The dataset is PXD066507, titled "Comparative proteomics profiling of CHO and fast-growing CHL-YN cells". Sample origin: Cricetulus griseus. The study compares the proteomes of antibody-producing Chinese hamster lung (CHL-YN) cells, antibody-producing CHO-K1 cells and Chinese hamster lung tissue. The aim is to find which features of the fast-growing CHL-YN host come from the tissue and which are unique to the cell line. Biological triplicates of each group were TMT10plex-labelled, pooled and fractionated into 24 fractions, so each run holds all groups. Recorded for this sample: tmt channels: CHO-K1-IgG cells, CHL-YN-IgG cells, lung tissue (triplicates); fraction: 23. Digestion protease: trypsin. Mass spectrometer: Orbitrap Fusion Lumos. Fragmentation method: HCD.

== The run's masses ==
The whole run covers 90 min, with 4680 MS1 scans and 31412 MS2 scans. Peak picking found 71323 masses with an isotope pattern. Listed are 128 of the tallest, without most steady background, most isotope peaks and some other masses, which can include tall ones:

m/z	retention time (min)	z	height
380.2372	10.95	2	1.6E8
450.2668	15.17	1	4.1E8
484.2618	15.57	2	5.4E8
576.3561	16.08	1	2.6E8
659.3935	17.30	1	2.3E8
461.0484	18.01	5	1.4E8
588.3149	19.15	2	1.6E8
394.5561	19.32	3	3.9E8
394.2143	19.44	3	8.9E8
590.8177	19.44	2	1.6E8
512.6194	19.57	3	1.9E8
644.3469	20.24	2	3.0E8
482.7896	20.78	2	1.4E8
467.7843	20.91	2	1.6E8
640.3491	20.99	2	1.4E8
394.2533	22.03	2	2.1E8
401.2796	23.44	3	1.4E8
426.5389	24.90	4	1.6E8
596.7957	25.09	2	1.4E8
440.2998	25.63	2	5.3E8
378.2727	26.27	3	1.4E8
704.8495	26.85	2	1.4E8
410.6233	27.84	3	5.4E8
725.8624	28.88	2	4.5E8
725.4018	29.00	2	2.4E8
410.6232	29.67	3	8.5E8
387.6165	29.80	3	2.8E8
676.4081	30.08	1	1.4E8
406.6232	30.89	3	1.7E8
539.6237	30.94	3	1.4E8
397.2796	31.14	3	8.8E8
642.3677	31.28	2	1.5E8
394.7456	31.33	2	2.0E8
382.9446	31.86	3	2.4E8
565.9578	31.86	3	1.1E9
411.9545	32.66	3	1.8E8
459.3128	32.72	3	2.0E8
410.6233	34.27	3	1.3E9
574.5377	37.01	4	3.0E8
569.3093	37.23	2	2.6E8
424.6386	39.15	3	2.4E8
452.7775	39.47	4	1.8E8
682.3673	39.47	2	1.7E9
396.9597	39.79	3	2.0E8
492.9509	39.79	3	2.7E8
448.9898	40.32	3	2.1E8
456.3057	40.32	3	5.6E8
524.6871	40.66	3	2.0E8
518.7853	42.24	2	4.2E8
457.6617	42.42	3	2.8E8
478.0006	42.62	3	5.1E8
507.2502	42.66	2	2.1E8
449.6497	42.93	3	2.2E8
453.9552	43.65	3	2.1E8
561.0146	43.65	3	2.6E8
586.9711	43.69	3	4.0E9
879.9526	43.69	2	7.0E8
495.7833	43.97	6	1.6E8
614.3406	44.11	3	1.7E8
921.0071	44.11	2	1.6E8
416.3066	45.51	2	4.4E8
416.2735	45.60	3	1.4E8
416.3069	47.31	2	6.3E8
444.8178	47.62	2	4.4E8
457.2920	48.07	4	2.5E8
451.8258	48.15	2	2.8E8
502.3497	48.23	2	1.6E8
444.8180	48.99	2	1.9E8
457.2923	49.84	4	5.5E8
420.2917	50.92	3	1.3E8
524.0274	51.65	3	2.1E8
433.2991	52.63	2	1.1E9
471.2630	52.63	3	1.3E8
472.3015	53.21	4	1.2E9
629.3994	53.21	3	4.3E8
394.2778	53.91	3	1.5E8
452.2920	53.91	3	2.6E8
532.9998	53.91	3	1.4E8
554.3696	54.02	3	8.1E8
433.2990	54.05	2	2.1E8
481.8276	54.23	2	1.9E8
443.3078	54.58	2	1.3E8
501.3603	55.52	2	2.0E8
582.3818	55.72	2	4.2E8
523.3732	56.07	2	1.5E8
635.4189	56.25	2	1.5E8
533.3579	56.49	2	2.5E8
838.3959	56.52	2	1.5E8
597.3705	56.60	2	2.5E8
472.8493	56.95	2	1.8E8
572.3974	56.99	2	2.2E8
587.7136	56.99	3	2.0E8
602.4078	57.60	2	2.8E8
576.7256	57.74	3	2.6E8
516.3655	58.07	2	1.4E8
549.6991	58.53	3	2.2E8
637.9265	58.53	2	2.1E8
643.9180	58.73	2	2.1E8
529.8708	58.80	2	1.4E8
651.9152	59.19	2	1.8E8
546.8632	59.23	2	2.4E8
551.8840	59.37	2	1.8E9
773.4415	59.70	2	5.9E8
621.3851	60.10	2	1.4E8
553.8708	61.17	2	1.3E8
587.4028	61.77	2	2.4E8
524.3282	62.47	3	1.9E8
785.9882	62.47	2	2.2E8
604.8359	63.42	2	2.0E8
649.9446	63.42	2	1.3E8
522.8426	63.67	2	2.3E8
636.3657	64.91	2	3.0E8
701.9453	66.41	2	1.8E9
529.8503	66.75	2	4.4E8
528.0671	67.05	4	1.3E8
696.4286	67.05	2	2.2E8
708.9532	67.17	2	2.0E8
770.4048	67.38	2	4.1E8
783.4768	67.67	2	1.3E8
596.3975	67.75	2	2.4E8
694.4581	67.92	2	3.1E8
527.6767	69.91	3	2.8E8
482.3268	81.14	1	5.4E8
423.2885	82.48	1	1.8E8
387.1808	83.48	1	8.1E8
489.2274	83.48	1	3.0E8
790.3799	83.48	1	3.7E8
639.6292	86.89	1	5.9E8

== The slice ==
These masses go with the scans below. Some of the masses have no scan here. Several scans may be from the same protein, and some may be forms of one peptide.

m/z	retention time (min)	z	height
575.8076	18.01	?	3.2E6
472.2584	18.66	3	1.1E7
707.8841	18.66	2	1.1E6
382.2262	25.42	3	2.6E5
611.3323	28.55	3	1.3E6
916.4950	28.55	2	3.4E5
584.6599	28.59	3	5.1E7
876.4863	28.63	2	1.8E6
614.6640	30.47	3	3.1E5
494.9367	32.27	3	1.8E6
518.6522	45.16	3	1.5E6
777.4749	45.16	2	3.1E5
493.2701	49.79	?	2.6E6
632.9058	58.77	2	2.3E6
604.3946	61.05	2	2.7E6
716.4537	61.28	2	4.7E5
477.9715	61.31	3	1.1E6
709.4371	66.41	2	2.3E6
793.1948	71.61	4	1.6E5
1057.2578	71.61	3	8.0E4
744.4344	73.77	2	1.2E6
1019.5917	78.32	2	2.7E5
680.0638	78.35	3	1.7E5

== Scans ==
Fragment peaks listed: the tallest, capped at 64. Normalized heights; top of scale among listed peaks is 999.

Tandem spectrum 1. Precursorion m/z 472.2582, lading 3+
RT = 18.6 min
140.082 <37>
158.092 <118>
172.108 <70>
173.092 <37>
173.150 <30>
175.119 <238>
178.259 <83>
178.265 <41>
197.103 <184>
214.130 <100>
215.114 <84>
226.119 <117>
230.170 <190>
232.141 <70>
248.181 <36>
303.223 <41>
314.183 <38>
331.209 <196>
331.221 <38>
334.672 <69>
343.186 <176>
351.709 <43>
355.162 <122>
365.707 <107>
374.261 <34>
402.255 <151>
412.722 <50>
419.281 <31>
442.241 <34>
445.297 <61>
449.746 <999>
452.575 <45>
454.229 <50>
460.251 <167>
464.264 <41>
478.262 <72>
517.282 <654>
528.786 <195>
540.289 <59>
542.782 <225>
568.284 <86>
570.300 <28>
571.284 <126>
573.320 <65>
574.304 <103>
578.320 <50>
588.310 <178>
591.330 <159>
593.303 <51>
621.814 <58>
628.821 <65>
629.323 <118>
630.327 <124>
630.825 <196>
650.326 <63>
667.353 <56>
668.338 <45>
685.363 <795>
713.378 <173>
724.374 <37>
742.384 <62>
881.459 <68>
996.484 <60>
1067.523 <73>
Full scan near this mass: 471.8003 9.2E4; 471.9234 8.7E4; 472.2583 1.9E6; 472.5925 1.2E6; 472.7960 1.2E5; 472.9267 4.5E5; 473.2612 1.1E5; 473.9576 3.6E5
Assigned peaks:
| m/z | ion |
|---|---|
| 175.119 | y1 |
| 232.141 | y2 |
| 331.209 | y3 |
| 460.251 | y4 |
| 588.310 | y5 |
| 685.363 | y6 |
| 343.186 | y6++ |
| 449.746 | y8++ |
| 331.221 | b1 |
| 402.255 | b2 |
| 517.282 | b3 |
| 574.304 | b4 |
| 365.707 | b5++ |
| 478.262 | b7++ |
| 542.782 | b8++ |
| 158.092 | y1-NH3 |
| 214.130 | y2-H2O |
| 215.114 | y2-NH3 |
| 314.183 | y3-NH3 |
| 442.241 | y4-H2O |
| 570.300 | y5-H2O |
| 571.284 | y5-NH3 |
| 667.353 | y6-H2O |
| 668.338 | y6-NH3 |
| 334.672 | y6-NH3++ |
| 412.722 | y7-NH3++ |
| 881.459 | y8-NH3 |
| 996.484 | y9-NH3 |
| 713.378 | b5-NH3 |
| 1067.523 | b8-NH3 |
| 303.223 | a1 |
| 374.261 | a2 |
| 226.119 | internal-PQ |
| 355.162 | internal-PQE |
| 454.229 | internal-PQEV |
| 230.170 | whole tag |
Putative peptide: (tmt)-TADGRPQEVGR
Assignment confidence: 99%

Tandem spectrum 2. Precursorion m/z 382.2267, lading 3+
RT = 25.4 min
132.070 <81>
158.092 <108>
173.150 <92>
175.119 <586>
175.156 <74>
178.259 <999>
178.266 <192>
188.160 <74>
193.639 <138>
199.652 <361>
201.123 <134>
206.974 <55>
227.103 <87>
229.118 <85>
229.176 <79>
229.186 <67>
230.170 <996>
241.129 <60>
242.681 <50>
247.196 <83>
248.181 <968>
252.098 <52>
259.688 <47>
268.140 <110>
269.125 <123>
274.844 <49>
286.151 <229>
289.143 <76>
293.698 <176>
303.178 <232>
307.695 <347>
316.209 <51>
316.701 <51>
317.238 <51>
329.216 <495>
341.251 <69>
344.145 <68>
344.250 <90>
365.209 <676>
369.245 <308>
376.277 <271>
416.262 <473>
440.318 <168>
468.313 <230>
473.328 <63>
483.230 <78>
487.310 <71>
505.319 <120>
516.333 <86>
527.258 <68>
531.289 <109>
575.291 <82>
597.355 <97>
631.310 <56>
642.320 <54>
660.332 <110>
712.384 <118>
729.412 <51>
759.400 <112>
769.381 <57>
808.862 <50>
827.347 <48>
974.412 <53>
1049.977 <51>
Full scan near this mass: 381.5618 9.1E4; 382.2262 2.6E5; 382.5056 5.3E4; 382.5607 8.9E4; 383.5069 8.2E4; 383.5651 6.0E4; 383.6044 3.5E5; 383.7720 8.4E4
Assigned peaks:
| m/z | ion |
|---|---|
| 175.119 | y1 |
| 303.178 | y2 |
| 416.262 | y3 |
| 531.289 | y4 |
| 660.332 | y5 |
| 759.400 | y6 |
| 193.639 | b1++ |
| 307.695 | b3++ |
| 729.412 | b4 |
| 365.209 | b4++ |
| 158.092 | y1-NH3 |
| 286.151 | y2-NH3 |
| 642.320 | y5-H2O |
| 468.313 | b2-NH3 |
| 597.355 | b3-NH3 |
| 712.384 | b4-NH3 |
| 344.145 | internal-VED |
| 230.170 | whole tag |
Putative peptide: (tmt)-RVEDLQR
Assignment confidence: 99%

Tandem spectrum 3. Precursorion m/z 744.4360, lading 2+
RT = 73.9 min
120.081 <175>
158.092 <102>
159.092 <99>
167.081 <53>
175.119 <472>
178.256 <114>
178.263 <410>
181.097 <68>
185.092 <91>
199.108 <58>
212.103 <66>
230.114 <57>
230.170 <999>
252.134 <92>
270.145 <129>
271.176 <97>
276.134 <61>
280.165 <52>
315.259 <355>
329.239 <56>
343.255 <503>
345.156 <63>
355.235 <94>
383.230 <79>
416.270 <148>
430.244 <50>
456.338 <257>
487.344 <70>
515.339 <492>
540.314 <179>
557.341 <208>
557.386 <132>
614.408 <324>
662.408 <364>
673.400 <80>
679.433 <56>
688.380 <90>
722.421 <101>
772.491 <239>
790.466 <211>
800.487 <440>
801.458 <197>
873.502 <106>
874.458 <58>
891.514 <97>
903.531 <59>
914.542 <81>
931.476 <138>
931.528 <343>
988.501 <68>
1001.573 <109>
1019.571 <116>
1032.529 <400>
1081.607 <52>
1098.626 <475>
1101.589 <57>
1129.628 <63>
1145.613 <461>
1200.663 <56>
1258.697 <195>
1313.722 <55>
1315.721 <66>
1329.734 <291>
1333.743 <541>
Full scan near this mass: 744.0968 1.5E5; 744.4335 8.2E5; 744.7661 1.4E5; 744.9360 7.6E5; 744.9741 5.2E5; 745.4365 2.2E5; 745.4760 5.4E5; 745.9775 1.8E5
Assigned peaks:
| m/z | ion |
|---|---|
| 175.119 | y1 |
| 557.341 | y5 |
| 688.380 | y6 |
| 874.458 | y7 |
| 931.476 | y8 |
| 1032.529 | y9 |
| 1145.613 | y10 |
| 343.255 | b1 |
| 456.338 | b2 |
| 557.386 | b3 |
| 614.408 | b4 |
| 800.487 | b5 |
| 931.528 | b6 |
| 1129.628 | b8 |
| 1200.663 | b9 |
| 158.092 | y1-NH3 |
| 271.176 | y2-NH3 |
| 540.314 | y5-NH3 |
| 315.259 | a1 |
| 772.491 | a5 |
| 903.531 | a6 |
| 181.097 | internal-PT-H2O |
| 199.108 | internal-PT |
| 252.134 | internal-PTA-H2O |
| 270.145 | internal-PTA |
| 345.156 | internal-TGW |
| 383.230 | internal-PTAI |
| 159.092 | W immonium |
| 230.170 | whole tag |
Putative peptide: (tmt)-LLTGWMPTAIR
Assignment confidence: 99%

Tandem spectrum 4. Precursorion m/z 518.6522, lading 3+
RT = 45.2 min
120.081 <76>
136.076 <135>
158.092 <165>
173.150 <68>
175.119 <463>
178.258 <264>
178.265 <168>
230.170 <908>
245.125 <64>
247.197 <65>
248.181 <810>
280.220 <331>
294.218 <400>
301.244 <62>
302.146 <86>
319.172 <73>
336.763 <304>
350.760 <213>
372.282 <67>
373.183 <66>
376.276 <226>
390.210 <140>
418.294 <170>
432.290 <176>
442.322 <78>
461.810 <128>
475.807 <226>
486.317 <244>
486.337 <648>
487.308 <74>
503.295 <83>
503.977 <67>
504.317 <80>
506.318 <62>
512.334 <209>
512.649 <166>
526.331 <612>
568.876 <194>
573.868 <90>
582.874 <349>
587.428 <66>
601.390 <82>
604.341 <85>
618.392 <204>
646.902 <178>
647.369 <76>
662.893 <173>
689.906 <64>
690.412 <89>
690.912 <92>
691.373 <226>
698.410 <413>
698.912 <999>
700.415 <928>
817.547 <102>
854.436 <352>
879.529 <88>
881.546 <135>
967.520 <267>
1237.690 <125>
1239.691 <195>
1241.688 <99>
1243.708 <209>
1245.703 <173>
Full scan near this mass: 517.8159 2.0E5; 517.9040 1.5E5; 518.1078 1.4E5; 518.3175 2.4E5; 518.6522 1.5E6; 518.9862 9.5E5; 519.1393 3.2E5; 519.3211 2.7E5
Assigned peaks:
| m/z | ion |
|---|---|
| 175.119 | y1 |
| 319.172 | y3 |
| 390.210 | y4 |
| 503.295 | y5 |
| 604.341 | y6 |
| 691.373 | y7 |
| 854.436 | y8 |
| 967.520 | y9 |
| 587.428 | b1 |
| 294.218 | b1++ |
| 350.760 | b2++ |
| 432.290 | b3++ |
| 475.807 | b4++ |
| 526.331 | b5++ |
| 582.874 | b6++ |
| 618.392 | b7++ |
| 646.902 | b8++ |
| 690.412 | b9++ |
| 158.092 | y1-NH3 |
| 245.125 | y2-NH3 |
| 302.146 | y3-NH3 |
| 373.183 | y4-NH3 |
| 573.868 | b6-H2O++ |
| 512.649 | precursor-H2O+++ |
| 136.076 | Y immonium |
| 230.170 | whole tag |
| 690.912 | b9++ M+1 |
Putative peptide: (tmt)-K(tmt)IYSTLAGSR
Assignment confidence: 99%

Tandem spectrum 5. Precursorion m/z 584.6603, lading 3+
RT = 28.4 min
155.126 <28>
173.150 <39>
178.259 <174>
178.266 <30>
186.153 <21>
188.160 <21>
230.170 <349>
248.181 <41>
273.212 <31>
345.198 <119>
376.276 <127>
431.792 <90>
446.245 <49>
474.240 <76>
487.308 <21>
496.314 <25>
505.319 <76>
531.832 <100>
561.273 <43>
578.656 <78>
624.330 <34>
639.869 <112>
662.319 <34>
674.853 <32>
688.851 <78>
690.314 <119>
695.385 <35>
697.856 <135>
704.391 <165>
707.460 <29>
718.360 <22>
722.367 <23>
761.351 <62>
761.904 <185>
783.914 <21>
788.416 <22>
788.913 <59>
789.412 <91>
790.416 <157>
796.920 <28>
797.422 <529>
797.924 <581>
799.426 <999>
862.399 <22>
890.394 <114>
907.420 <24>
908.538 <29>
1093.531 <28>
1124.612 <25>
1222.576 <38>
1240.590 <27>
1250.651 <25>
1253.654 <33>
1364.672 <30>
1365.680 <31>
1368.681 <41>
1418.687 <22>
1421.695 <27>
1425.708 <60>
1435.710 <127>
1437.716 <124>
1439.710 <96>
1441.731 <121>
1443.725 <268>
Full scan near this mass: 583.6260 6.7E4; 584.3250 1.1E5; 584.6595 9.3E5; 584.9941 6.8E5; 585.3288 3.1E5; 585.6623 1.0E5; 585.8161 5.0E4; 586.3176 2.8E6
Assigned peaks:
| m/z | ion |
|---|---|
| 376.276 | y1 |
| 505.319 | y2 |
| 431.792 | y3++ |
| 496.314 | y4++ |
| 531.832 | y5++ |
| 639.869 | y7++ |
| 704.391 | y8++ |
| 345.198 | b1 |
| 474.240 | b2 |
| 561.273 | b3 |
| 690.314 | b4 |
| 761.351 | b5 |
| 890.394 | b6 |
| 624.330 | b7++ |
| 688.851 | b8++ |
| 487.308 | y2-H2O |
| 695.385 | y8-H2O++ |
| 446.245 | a2 |
| 662.319 | a4 |
| 862.399 | a6 |
| 578.656 | precursor-H2O+++ |
| 230.170 | whole tag |
Putative peptide: (tmt)-DESEAEK(tmt)EK(tmt)
Assignment confidence: 99%

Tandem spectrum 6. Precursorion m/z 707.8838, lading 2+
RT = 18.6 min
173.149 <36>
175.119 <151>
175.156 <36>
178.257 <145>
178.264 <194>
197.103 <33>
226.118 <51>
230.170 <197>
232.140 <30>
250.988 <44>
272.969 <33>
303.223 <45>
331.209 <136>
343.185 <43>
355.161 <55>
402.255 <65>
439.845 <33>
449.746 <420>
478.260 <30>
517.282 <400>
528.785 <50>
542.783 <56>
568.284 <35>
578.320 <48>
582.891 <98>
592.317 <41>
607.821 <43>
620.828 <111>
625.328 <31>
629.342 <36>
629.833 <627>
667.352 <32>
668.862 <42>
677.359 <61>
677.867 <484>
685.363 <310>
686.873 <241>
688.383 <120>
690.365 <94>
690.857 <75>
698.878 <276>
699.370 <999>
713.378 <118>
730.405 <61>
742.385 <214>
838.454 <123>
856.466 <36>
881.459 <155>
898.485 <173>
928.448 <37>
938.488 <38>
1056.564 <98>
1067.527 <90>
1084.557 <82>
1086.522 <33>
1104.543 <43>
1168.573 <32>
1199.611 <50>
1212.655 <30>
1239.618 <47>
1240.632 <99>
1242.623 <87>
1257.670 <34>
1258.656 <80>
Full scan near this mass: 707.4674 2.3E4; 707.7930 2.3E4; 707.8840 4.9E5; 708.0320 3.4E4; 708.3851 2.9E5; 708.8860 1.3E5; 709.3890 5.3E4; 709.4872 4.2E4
The same neutral mass as scan 1, at another charge and at about the same time. The peaks in common include scan 1's b7++, b8++, y1, y2, y3, y6, y6++ and y8++.
Assigned peaks:
| m/z | ion |
|---|---|
| 175.119 | y1 |
| 232.140 | y2 |
| 331.209 | y3 |
| 685.363 | y6 |
| 343.185 | y6++ |
| 898.485 | y8 |
| 449.746 | y8++ |
| 402.255 | b2 |
| 517.282 | b3 |
| 730.405 | b5 |
| 478.260 | b7++ |
| 1084.557 | b8 |
| 542.783 | b8++ |
| 592.317 | b9++ |
| 620.828 | b10++ |
| 667.352 | y6-H2O |
| 881.459 | y8-NH3 |
| 713.378 | b5-NH3 |
| 938.488 | b7-NH3 |
| 1067.527 | b8-NH3 |
| 303.223 | a1 |
| 1056.564 | a8 |
| 698.878 | precursor-H2O++ |
| 699.370 | precursor-NH3++ |
| 226.118 | internal-PQ |
| 355.161 | internal-PQE |
| 230.170 | whole tag |
Putative peptide: (tmt)-TADGRPQEVGR
Assignment confidence: 98%

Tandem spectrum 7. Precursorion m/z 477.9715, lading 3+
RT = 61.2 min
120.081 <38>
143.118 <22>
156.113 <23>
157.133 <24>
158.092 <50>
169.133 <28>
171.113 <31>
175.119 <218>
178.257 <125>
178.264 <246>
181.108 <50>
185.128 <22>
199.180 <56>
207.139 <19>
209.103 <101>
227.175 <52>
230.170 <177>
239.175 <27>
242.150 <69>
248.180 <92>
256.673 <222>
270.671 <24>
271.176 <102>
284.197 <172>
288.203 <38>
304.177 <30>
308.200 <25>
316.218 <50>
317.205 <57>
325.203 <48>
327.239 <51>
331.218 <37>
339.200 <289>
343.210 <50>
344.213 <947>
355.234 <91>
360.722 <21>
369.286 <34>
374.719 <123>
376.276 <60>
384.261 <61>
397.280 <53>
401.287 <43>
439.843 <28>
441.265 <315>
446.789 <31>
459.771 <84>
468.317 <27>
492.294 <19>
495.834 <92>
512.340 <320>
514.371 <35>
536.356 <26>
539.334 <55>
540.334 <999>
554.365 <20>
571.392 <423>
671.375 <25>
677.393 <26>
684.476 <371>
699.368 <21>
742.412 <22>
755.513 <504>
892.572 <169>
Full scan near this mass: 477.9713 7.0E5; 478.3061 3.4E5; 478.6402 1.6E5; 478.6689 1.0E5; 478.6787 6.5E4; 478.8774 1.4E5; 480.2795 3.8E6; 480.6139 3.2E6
Assigned peaks:
| m/z | ion |
|---|---|
| 175.119 | y1 |
| 288.203 | y2 |
| 401.287 | y3 |
| 514.371 | y4 |
| 571.392 | y5 |
| 684.476 | y6 |
| 755.513 | y7 |
| 892.572 | y8 |
| 446.789 | y8++ |
| 331.218 | y9+++ |
| 344.213 | b1 |
| 441.265 | b2 |
| 540.334 | b3 |
| 677.393 | b4 |
| 339.200 | b4++ |
| 374.719 | b5++ |
| 459.771 | b7++ |
| 158.092 | y1-NH3 |
| 271.176 | y2-NH3 |
| 384.261 | y3-NH3 |
| 554.365 | y5-NH3 |
| 316.218 | a1 |
| 512.340 | a3 |
| 143.118 | internal-IG-CO |
| 157.133 | internal-AI-CO |
| 171.113 | internal-IG |
| 181.108 | internal-HA-CO |
| 185.128 | internal-AI |
| 199.180 | internal-LL-CO |
| 209.103 | internal-HA |
| 227.175 | internal-LL |
| 242.150 | internal-AIG |
| 284.197 | internal-IGL |
| 355.234 | internal-AIGL |
| 397.280 | internal-IGLL |
| 230.170 | whole tag |
Putative peptide: (tmt)-NPVHAIGLLIR
Assignment confidence: 99%

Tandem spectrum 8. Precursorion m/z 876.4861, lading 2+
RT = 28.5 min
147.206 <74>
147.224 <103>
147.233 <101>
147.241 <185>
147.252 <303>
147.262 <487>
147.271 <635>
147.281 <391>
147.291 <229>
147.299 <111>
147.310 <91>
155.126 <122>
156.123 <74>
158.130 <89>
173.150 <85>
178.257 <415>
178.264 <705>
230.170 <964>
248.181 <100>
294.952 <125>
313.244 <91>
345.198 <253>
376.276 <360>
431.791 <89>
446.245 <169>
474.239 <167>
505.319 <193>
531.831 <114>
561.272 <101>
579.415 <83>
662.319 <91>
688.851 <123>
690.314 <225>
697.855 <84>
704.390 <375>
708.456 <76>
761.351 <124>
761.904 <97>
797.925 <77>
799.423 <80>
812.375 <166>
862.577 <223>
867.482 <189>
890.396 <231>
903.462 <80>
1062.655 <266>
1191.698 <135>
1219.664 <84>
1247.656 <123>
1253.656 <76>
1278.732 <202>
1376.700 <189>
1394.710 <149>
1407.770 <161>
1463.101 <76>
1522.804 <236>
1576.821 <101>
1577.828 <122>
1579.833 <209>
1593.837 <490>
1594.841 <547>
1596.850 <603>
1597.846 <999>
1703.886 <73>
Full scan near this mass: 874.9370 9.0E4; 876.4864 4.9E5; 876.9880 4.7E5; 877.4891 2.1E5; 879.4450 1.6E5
The same neutral mass as scan 5, at another charge and at about the same time. The peaks in common include scan 5's b4, b5, b6, b8++, y1, y2, y5++ and y8++.
Assigned peaks:
| m/z | ion |
|---|---|
| 376.276 | y1 |
| 505.319 | y2 |
| 862.577 | y3 |
| 1062.655 | y5 |
| 531.831 | y5++ |
| 1191.698 | y6 |
| 1278.732 | y7 |
| 1407.770 | y8 |
| 704.390 | y8++ |
| 345.198 | b1 |
| 474.239 | b2 |
| 561.272 | b3 |
| 690.314 | b4 |
| 761.351 | b5 |
| 890.396 | b6 |
| 1247.656 | b7 |
| 1376.700 | b8 |
| 688.851 | b8++ |
| 446.245 | a2 |
| 662.319 | a4 |
| 1219.664 | a7 |
| 867.482 | precursor-H2O++ |
| 230.170 | whole tag |
Putative peptide: (tmt)-DESEAEK(tmt)EK(tmt)
Assignment confidence: 99%

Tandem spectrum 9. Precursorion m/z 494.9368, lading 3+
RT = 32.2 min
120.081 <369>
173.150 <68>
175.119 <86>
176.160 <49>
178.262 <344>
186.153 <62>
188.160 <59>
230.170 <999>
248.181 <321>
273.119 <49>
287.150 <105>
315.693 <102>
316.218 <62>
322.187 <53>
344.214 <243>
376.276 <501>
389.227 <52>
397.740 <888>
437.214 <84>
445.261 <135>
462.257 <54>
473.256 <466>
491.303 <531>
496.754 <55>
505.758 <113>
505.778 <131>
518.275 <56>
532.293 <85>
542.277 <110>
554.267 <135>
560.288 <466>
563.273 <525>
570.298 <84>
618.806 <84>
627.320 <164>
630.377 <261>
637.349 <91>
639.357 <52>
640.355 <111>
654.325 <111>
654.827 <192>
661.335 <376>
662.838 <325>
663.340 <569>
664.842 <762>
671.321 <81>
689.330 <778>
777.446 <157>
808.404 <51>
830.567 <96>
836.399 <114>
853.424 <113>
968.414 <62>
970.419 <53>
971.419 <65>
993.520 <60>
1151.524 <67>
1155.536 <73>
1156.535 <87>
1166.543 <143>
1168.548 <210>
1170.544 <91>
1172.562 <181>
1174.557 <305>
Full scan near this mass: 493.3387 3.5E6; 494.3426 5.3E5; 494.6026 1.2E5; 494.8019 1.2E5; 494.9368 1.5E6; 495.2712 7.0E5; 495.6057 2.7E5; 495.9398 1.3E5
Assigned peaks:
| m/z | ion |
|---|---|
| 376.276 | y1 |
| 491.303 | y2 |
| 397.740 | y4++ |
| 462.257 | y5++ |
| 505.778 | y6++ |
| 570.298 | y7++ |
| 344.214 | b1 |
| 473.256 | b2 |
| 560.288 | b3 |
| 689.330 | b4 |
| 836.399 | b5 |
| 496.754 | b6++ |
| 554.267 | b7++ |
| 630.377 | y3-NH3 |
| 315.693 | y3-NH3++ |
| 777.446 | y4-NH3 |
| 389.227 | y4-NH3++ |
| 993.520 | y6-NH3 |
| 542.277 | b3-H2O |
| 671.321 | b4-H2O |
| 316.218 | a1 |
| 445.261 | a2 |
| 532.293 | a3 |
| 661.335 | a4 |
| 808.404 | a5 |
| 120.081 | F immonium |
| 230.170 | whole tag |
Putative peptide: (tmt)-NESEFRDK(tmt)
Assignment confidence: 99%

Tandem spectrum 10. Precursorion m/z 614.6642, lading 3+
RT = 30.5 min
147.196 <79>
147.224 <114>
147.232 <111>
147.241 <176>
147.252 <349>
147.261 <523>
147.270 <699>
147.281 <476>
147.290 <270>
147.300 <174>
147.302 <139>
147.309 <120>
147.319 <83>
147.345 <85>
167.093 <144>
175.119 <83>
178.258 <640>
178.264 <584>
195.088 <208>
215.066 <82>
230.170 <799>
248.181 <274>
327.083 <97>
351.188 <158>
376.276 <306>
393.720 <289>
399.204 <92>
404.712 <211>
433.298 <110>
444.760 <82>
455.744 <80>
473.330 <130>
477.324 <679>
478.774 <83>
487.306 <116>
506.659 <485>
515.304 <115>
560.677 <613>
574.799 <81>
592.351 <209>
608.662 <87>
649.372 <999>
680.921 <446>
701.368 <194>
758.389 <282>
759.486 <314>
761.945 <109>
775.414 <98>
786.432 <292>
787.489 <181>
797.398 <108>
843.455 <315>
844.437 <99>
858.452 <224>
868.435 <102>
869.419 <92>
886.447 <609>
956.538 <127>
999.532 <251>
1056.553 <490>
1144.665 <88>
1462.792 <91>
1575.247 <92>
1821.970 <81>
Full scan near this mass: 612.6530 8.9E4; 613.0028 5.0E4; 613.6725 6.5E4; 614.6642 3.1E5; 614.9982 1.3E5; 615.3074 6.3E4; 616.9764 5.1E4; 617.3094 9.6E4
Assigned peaks:
| m/z | ion |
|---|---|
| 376.276 | y1 |
| 477.324 | y2 |
| 592.351 | y3 |
| 649.372 | y4 |
| 786.432 | y5 |
| 393.720 | y5++ |
| 843.455 | y6 |
| 956.538 | y7 |
| 478.774 | y7++ |
| 701.368 | b3 |
| 351.188 | b3++ |
| 758.389 | b4 |
| 886.447 | b5 |
| 999.532 | b6 |
| 1056.553 | b7 |
| 868.435 | b5-H2O |
| 869.419 | b5-NH3 |
| 858.452 | a5 |
| 608.662 | precursor-H2O+++ |
| 230.170 | whole tag |
Putative peptide: (tmt)-NEK(succ)GQLGHGDTK(tmt)
Assignment confidence: 90%

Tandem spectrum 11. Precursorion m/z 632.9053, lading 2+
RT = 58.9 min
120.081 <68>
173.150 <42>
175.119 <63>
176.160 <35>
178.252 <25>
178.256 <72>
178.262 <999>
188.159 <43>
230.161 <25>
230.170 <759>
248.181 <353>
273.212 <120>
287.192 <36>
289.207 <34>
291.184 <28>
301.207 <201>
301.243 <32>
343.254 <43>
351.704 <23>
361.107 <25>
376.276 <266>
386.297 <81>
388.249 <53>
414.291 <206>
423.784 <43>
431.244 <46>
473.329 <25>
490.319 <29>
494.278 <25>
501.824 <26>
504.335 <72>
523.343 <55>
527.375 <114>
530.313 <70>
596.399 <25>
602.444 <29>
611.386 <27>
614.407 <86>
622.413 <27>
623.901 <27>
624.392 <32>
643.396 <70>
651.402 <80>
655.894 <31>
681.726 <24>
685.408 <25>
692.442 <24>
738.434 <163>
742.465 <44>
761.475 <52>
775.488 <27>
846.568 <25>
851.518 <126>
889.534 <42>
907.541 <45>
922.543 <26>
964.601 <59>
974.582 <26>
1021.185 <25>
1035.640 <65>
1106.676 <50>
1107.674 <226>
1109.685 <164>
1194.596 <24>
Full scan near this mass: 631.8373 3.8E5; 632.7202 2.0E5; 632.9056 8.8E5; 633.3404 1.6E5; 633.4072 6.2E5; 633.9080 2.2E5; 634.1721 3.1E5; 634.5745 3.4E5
Assigned peaks:
| m/z | ion |
|---|---|
| 376.276 | y1 |
| 504.335 | y2 |
| 651.402 | y3 |
| 738.434 | y4 |
| 851.518 | y5 |
| 964.601 | y6 |
| 301.207 | b1 |
| 414.291 | b2 |
| 527.375 | b3 |
| 614.407 | b4 |
| 761.475 | b5 |
| 889.534 | b6 |
| 596.399 | b4-H2O |
| 273.212 | a1 |
| 386.297 | a2 |
| 623.901 | precursor-H2O++ |
| 624.392 | precursor-NH3++ |
| 120.081 | F immonium |
| 230.170 | whole tag |
Putative peptide: (tmt)-AIISFQK(tmt)
Assignment confidence: 99%

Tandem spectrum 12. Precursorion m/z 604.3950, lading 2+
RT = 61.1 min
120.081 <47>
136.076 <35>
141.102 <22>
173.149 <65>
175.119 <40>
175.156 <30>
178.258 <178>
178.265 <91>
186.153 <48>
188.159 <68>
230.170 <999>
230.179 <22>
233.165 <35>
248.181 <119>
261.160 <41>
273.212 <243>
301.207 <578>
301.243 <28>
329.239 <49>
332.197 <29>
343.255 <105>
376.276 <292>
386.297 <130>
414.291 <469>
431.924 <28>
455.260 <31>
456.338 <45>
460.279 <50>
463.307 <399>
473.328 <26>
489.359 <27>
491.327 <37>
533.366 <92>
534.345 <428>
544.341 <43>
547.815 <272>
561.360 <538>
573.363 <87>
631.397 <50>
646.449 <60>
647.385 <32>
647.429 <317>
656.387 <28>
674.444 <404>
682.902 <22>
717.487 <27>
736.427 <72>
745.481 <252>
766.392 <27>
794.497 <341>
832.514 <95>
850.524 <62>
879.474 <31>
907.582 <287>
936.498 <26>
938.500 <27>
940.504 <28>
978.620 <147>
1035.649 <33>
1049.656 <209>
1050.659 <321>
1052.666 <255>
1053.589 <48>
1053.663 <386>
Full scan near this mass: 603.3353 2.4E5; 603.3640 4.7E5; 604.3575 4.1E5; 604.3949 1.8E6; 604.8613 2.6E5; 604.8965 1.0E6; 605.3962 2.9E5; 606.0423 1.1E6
Assigned peaks:
| m/z | ion |
|---|---|
| 376.276 | y1 |
| 463.307 | y2 |
| 534.345 | y3 |
| 647.429 | y4 |
| 794.497 | y5 |
| 907.582 | y6 |
| 301.207 | b1 |
| 414.291 | b2 |
| 561.360 | b3 |
| 674.444 | b4 |
| 745.481 | b5 |
| 832.514 | b6 |
| 273.212 | a1 |
| 386.297 | a2 |
| 533.366 | a3 |
| 646.449 | a4 |
| 717.487 | a5 |
| 233.165 | internal-LF-CO |
| 261.160 | internal-LF |
| 332.197 | internal-FLA |
| 120.081 | F immonium |
| 230.170 | whole tag |
Putative peptide: (tmt)-ALFLASK(tmt)
Assignment confidence: 95%

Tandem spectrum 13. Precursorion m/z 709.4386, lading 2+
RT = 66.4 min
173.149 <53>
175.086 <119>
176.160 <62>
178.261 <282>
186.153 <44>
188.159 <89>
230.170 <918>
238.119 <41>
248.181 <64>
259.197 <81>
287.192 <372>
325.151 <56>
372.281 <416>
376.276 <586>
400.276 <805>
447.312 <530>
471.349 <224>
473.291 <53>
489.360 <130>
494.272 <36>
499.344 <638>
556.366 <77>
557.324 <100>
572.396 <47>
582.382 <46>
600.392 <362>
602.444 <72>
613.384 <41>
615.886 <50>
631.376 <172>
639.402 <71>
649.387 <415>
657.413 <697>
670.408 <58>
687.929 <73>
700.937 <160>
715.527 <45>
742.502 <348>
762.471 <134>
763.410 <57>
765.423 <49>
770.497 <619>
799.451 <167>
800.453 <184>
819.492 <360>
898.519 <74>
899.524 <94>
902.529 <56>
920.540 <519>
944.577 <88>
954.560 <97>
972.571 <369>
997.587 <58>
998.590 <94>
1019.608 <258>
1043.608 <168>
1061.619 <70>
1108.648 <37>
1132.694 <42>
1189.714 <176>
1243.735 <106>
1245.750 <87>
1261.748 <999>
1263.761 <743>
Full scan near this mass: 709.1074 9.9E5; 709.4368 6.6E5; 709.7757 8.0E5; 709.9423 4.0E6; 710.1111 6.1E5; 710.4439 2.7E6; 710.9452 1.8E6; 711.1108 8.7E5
Assigned peaks: none
Putative peptide: none found
Seems to contain ions of: (tmt)-QAQIEVVPSASALIIK(tmt) [z=3] - y1 376.276, y2 489.360, b3 557.324, y3 602.444, b4 670.408, y4 715.527, b5 799.451, b6 898.519, b7 997.587

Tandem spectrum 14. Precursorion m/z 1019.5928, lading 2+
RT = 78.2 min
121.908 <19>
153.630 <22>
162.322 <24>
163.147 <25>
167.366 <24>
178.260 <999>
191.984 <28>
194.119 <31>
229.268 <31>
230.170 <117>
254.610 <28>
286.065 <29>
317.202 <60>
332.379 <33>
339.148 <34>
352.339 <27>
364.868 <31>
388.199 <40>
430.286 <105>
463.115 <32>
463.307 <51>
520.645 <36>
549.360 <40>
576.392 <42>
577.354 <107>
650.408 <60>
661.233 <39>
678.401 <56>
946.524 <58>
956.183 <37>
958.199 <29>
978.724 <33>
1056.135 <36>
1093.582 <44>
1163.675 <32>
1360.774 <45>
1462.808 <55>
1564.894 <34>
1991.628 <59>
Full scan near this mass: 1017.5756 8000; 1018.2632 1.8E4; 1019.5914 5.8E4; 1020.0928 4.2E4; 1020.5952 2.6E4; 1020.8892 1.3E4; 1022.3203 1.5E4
Assigned peaks:
| m/z | ion |
|---|---|
| 463.307 | y2 |
| 576.392 | y3 |
| 1360.774 | y11 |
| 317.202 | b1 |
| 430.286 | b2 |
| 577.354 | b3 |
| 678.401 | b4 |
| 946.524 | b7 |
| 1093.582 | b8 |
| 549.360 | a3 |
| 650.408 | a4 |
| 230.170 | whole tag |
Putative peptide: (tmt)-SLFTPGNFINAALSK(tmt)
Assignment confidence: 99%

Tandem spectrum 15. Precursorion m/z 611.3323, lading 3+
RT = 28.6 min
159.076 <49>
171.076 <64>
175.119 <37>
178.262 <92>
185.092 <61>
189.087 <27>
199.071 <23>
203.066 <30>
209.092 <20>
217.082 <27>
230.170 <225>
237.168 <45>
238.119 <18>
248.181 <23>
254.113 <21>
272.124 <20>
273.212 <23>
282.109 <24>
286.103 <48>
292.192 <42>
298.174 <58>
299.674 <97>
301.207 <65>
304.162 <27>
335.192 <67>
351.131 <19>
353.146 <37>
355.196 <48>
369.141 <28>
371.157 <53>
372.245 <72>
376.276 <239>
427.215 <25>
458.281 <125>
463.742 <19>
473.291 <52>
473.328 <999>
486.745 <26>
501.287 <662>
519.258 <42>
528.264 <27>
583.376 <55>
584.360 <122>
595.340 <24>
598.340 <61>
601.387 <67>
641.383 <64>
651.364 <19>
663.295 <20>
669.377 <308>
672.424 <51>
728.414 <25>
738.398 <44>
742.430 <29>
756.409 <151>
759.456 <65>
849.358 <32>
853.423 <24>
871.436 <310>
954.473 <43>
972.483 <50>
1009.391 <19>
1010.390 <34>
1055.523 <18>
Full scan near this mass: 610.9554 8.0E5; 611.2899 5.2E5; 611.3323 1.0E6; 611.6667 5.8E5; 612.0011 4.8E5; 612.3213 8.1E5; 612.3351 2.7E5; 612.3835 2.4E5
Assigned peaks:
| m/z | ion |
|---|---|
| 376.276 | y1 |
| 473.328 | y2 |
| 237.168 | y2++ |
| 601.387 | y3 |
| 672.424 | y4 |
| 759.456 | y5 |
| 301.207 | b1 |
| 372.245 | b2 |
| 501.287 | b3 |
| 598.340 | b4 |
| 669.377 | b5 |
| 756.409 | b6 |
| 871.436 | b7 |
| 972.483 | b8 |
| 583.376 | y3-H2O |
| 584.360 | y3-NH3 |
| 742.430 | y5-NH3 |
| 651.364 | b5-H2O |
| 738.398 | b6-H2O |
| 853.423 | b7-H2O |
| 954.473 | b8-H2O |
| 1055.523 | b9-H2O |
| 273.212 | a1 |
| 473.291 | a3 |
| 641.383 | a5 |
| 728.414 | a6 |
| 159.076 | internal-AS |
| 171.076 | internal-TS-H2O |
| 189.087 | internal-TS |
| 199.071 | internal-DT-H2O |
| 203.066 | internal-SD |
| 217.082 | internal-DT |
| 371.157 | internal-PASD |
| 230.170 | whole tag |
Putative peptide: (tmt)-AAEPASDTTSAQPK(tmt)
Assignment confidence: 99%

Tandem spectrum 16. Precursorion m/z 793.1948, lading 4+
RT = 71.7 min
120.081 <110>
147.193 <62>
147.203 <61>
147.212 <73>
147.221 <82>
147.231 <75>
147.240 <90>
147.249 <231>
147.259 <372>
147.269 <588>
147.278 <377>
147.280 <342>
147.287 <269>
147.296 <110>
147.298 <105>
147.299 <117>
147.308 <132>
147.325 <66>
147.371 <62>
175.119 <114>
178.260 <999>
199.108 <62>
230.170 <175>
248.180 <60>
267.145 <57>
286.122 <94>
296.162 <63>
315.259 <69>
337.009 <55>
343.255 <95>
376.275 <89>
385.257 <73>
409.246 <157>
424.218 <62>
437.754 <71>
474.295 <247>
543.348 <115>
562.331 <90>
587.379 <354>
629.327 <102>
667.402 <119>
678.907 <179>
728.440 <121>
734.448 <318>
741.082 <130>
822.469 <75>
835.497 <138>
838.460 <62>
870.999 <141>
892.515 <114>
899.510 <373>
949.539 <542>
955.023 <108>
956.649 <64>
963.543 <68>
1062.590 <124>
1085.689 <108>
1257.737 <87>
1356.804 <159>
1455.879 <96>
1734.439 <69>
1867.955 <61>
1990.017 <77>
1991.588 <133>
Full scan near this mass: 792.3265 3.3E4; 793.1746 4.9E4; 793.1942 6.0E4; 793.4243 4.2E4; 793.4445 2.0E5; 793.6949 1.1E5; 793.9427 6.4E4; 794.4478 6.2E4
Assigned peaks:
| m/z | ion |
|---|---|
| 175.119 | y1 |
| 385.257 | y3 |
| 956.649 | y6 |
| 1085.689 | y7 |
| 543.348 | y7++ |
| 1257.737 | y9 |
| 1356.804 | y10 |
| 678.907 | y10++ |
| 1455.879 | y11 |
| 728.440 | y11++ |
| 822.469 | y13++ |
| 870.999 | y14++ |
| 899.510 | y15++ |
| 963.543 | y16++ |
| 1062.590 | y18++ |
| 741.082 | y19+++ |
| 343.255 | b1 |
| 474.295 | b2 |
| 587.379 | b3 |
| 734.448 | b4 |
| 835.497 | b5 |
| 892.515 | b6 |
| 949.539 | b7 |
| 955.023 | y16-NH3++ |
| 315.259 | a1 |
| 199.108 | internal-PT |
| 286.122 | internal-PGM |
| 296.162 | internal-PPT |
| 424.218 | internal-PPTQ |
| 120.081 | F immonium |
| 230.170 | whole tag |
Putative peptide: (tmt)-IMLFTGGPPTQGPGMVVGDELK(tmt)TPIR
Assignment confidence: 99%

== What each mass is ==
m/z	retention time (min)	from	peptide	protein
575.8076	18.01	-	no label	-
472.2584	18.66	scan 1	(tmt)-TADGRPQEVGR	Itga5
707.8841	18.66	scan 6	(tmt)-TADGRPQEVGR	Itga5
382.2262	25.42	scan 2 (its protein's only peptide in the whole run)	(tmt)-RVEDLQR	Mtmr1 (rests on one peptide)
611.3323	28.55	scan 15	(tmt)-AAEPASDTTSAQPK(tmt)	Zc3h4
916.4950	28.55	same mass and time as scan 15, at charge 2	(tmt)-AAEPASDTTSAQPK(tmt)	Zc3h4
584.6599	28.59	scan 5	(tmt)-DESEAEK(tmt)EK(tmt)	Rcc2
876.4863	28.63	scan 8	(tmt)-DESEAEK(tmt)EK(tmt)	Rcc2
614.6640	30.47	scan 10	(tmt)-NEK(succ)GQLGHGDTK(tmt)	Rcc2
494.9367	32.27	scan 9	(tmt)-NESEFRDK(tmt)	Itga5
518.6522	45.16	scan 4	(tmt)-K(tmt)IYSTLAGSR	Slc25a13
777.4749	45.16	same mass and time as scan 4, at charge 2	(tmt)-K(tmt)IYSTLAGSR	Slc25a13
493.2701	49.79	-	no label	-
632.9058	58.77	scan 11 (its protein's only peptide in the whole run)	(tmt)-AIISFQK(tmt)	Tspan8 (rests on one peptide)
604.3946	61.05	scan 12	(tmt)-ALFLASK(tmt)	Itga5
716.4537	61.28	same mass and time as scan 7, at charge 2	(tmt)-NPVHAIGLLIR	Nup160
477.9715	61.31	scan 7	(tmt)-NPVHAIGLLIR	Nup160
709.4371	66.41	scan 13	no label	-
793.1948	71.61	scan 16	(tmt)-IMLFTGGPPTQGPGMVVGDELK(tmt)TPIR	Sec23b
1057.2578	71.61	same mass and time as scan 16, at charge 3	(tmt)-IMLFTGGPPTQGPGMVVGDELK(tmt)TPIR	Sec23b
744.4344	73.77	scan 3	(tmt)-LLTGWMPTAIR	Nup160
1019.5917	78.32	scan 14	(tmt)-SLFTPGNFINAALSK(tmt)	Nup160
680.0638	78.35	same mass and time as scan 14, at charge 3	(tmt)-SLFTPGNFINAALSK(tmt)	Nup160

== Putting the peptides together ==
- Scans 1, 6, 9 and 12: 3 peptides of Integrin alpha-5 (Itga5, A0A061IJ01). These scans cover residues 357-367, 563-569 and 596-603 of its 1053 residues.
- Scans 3, 7 and 14: 3 peptides of Nuclear pore complex protein Nup160 (Nup160, A0A8C2MZK6). These scans cover residues 232-242, 426-440 and 633-643 of its 1402 residues.
- Scans 5, 8 and 10: 2 peptides of Protein RCC2 (Rcc2, A0A3L7I8Y1). These scans cover residues 175-186 and 500-508 of its 520 residues.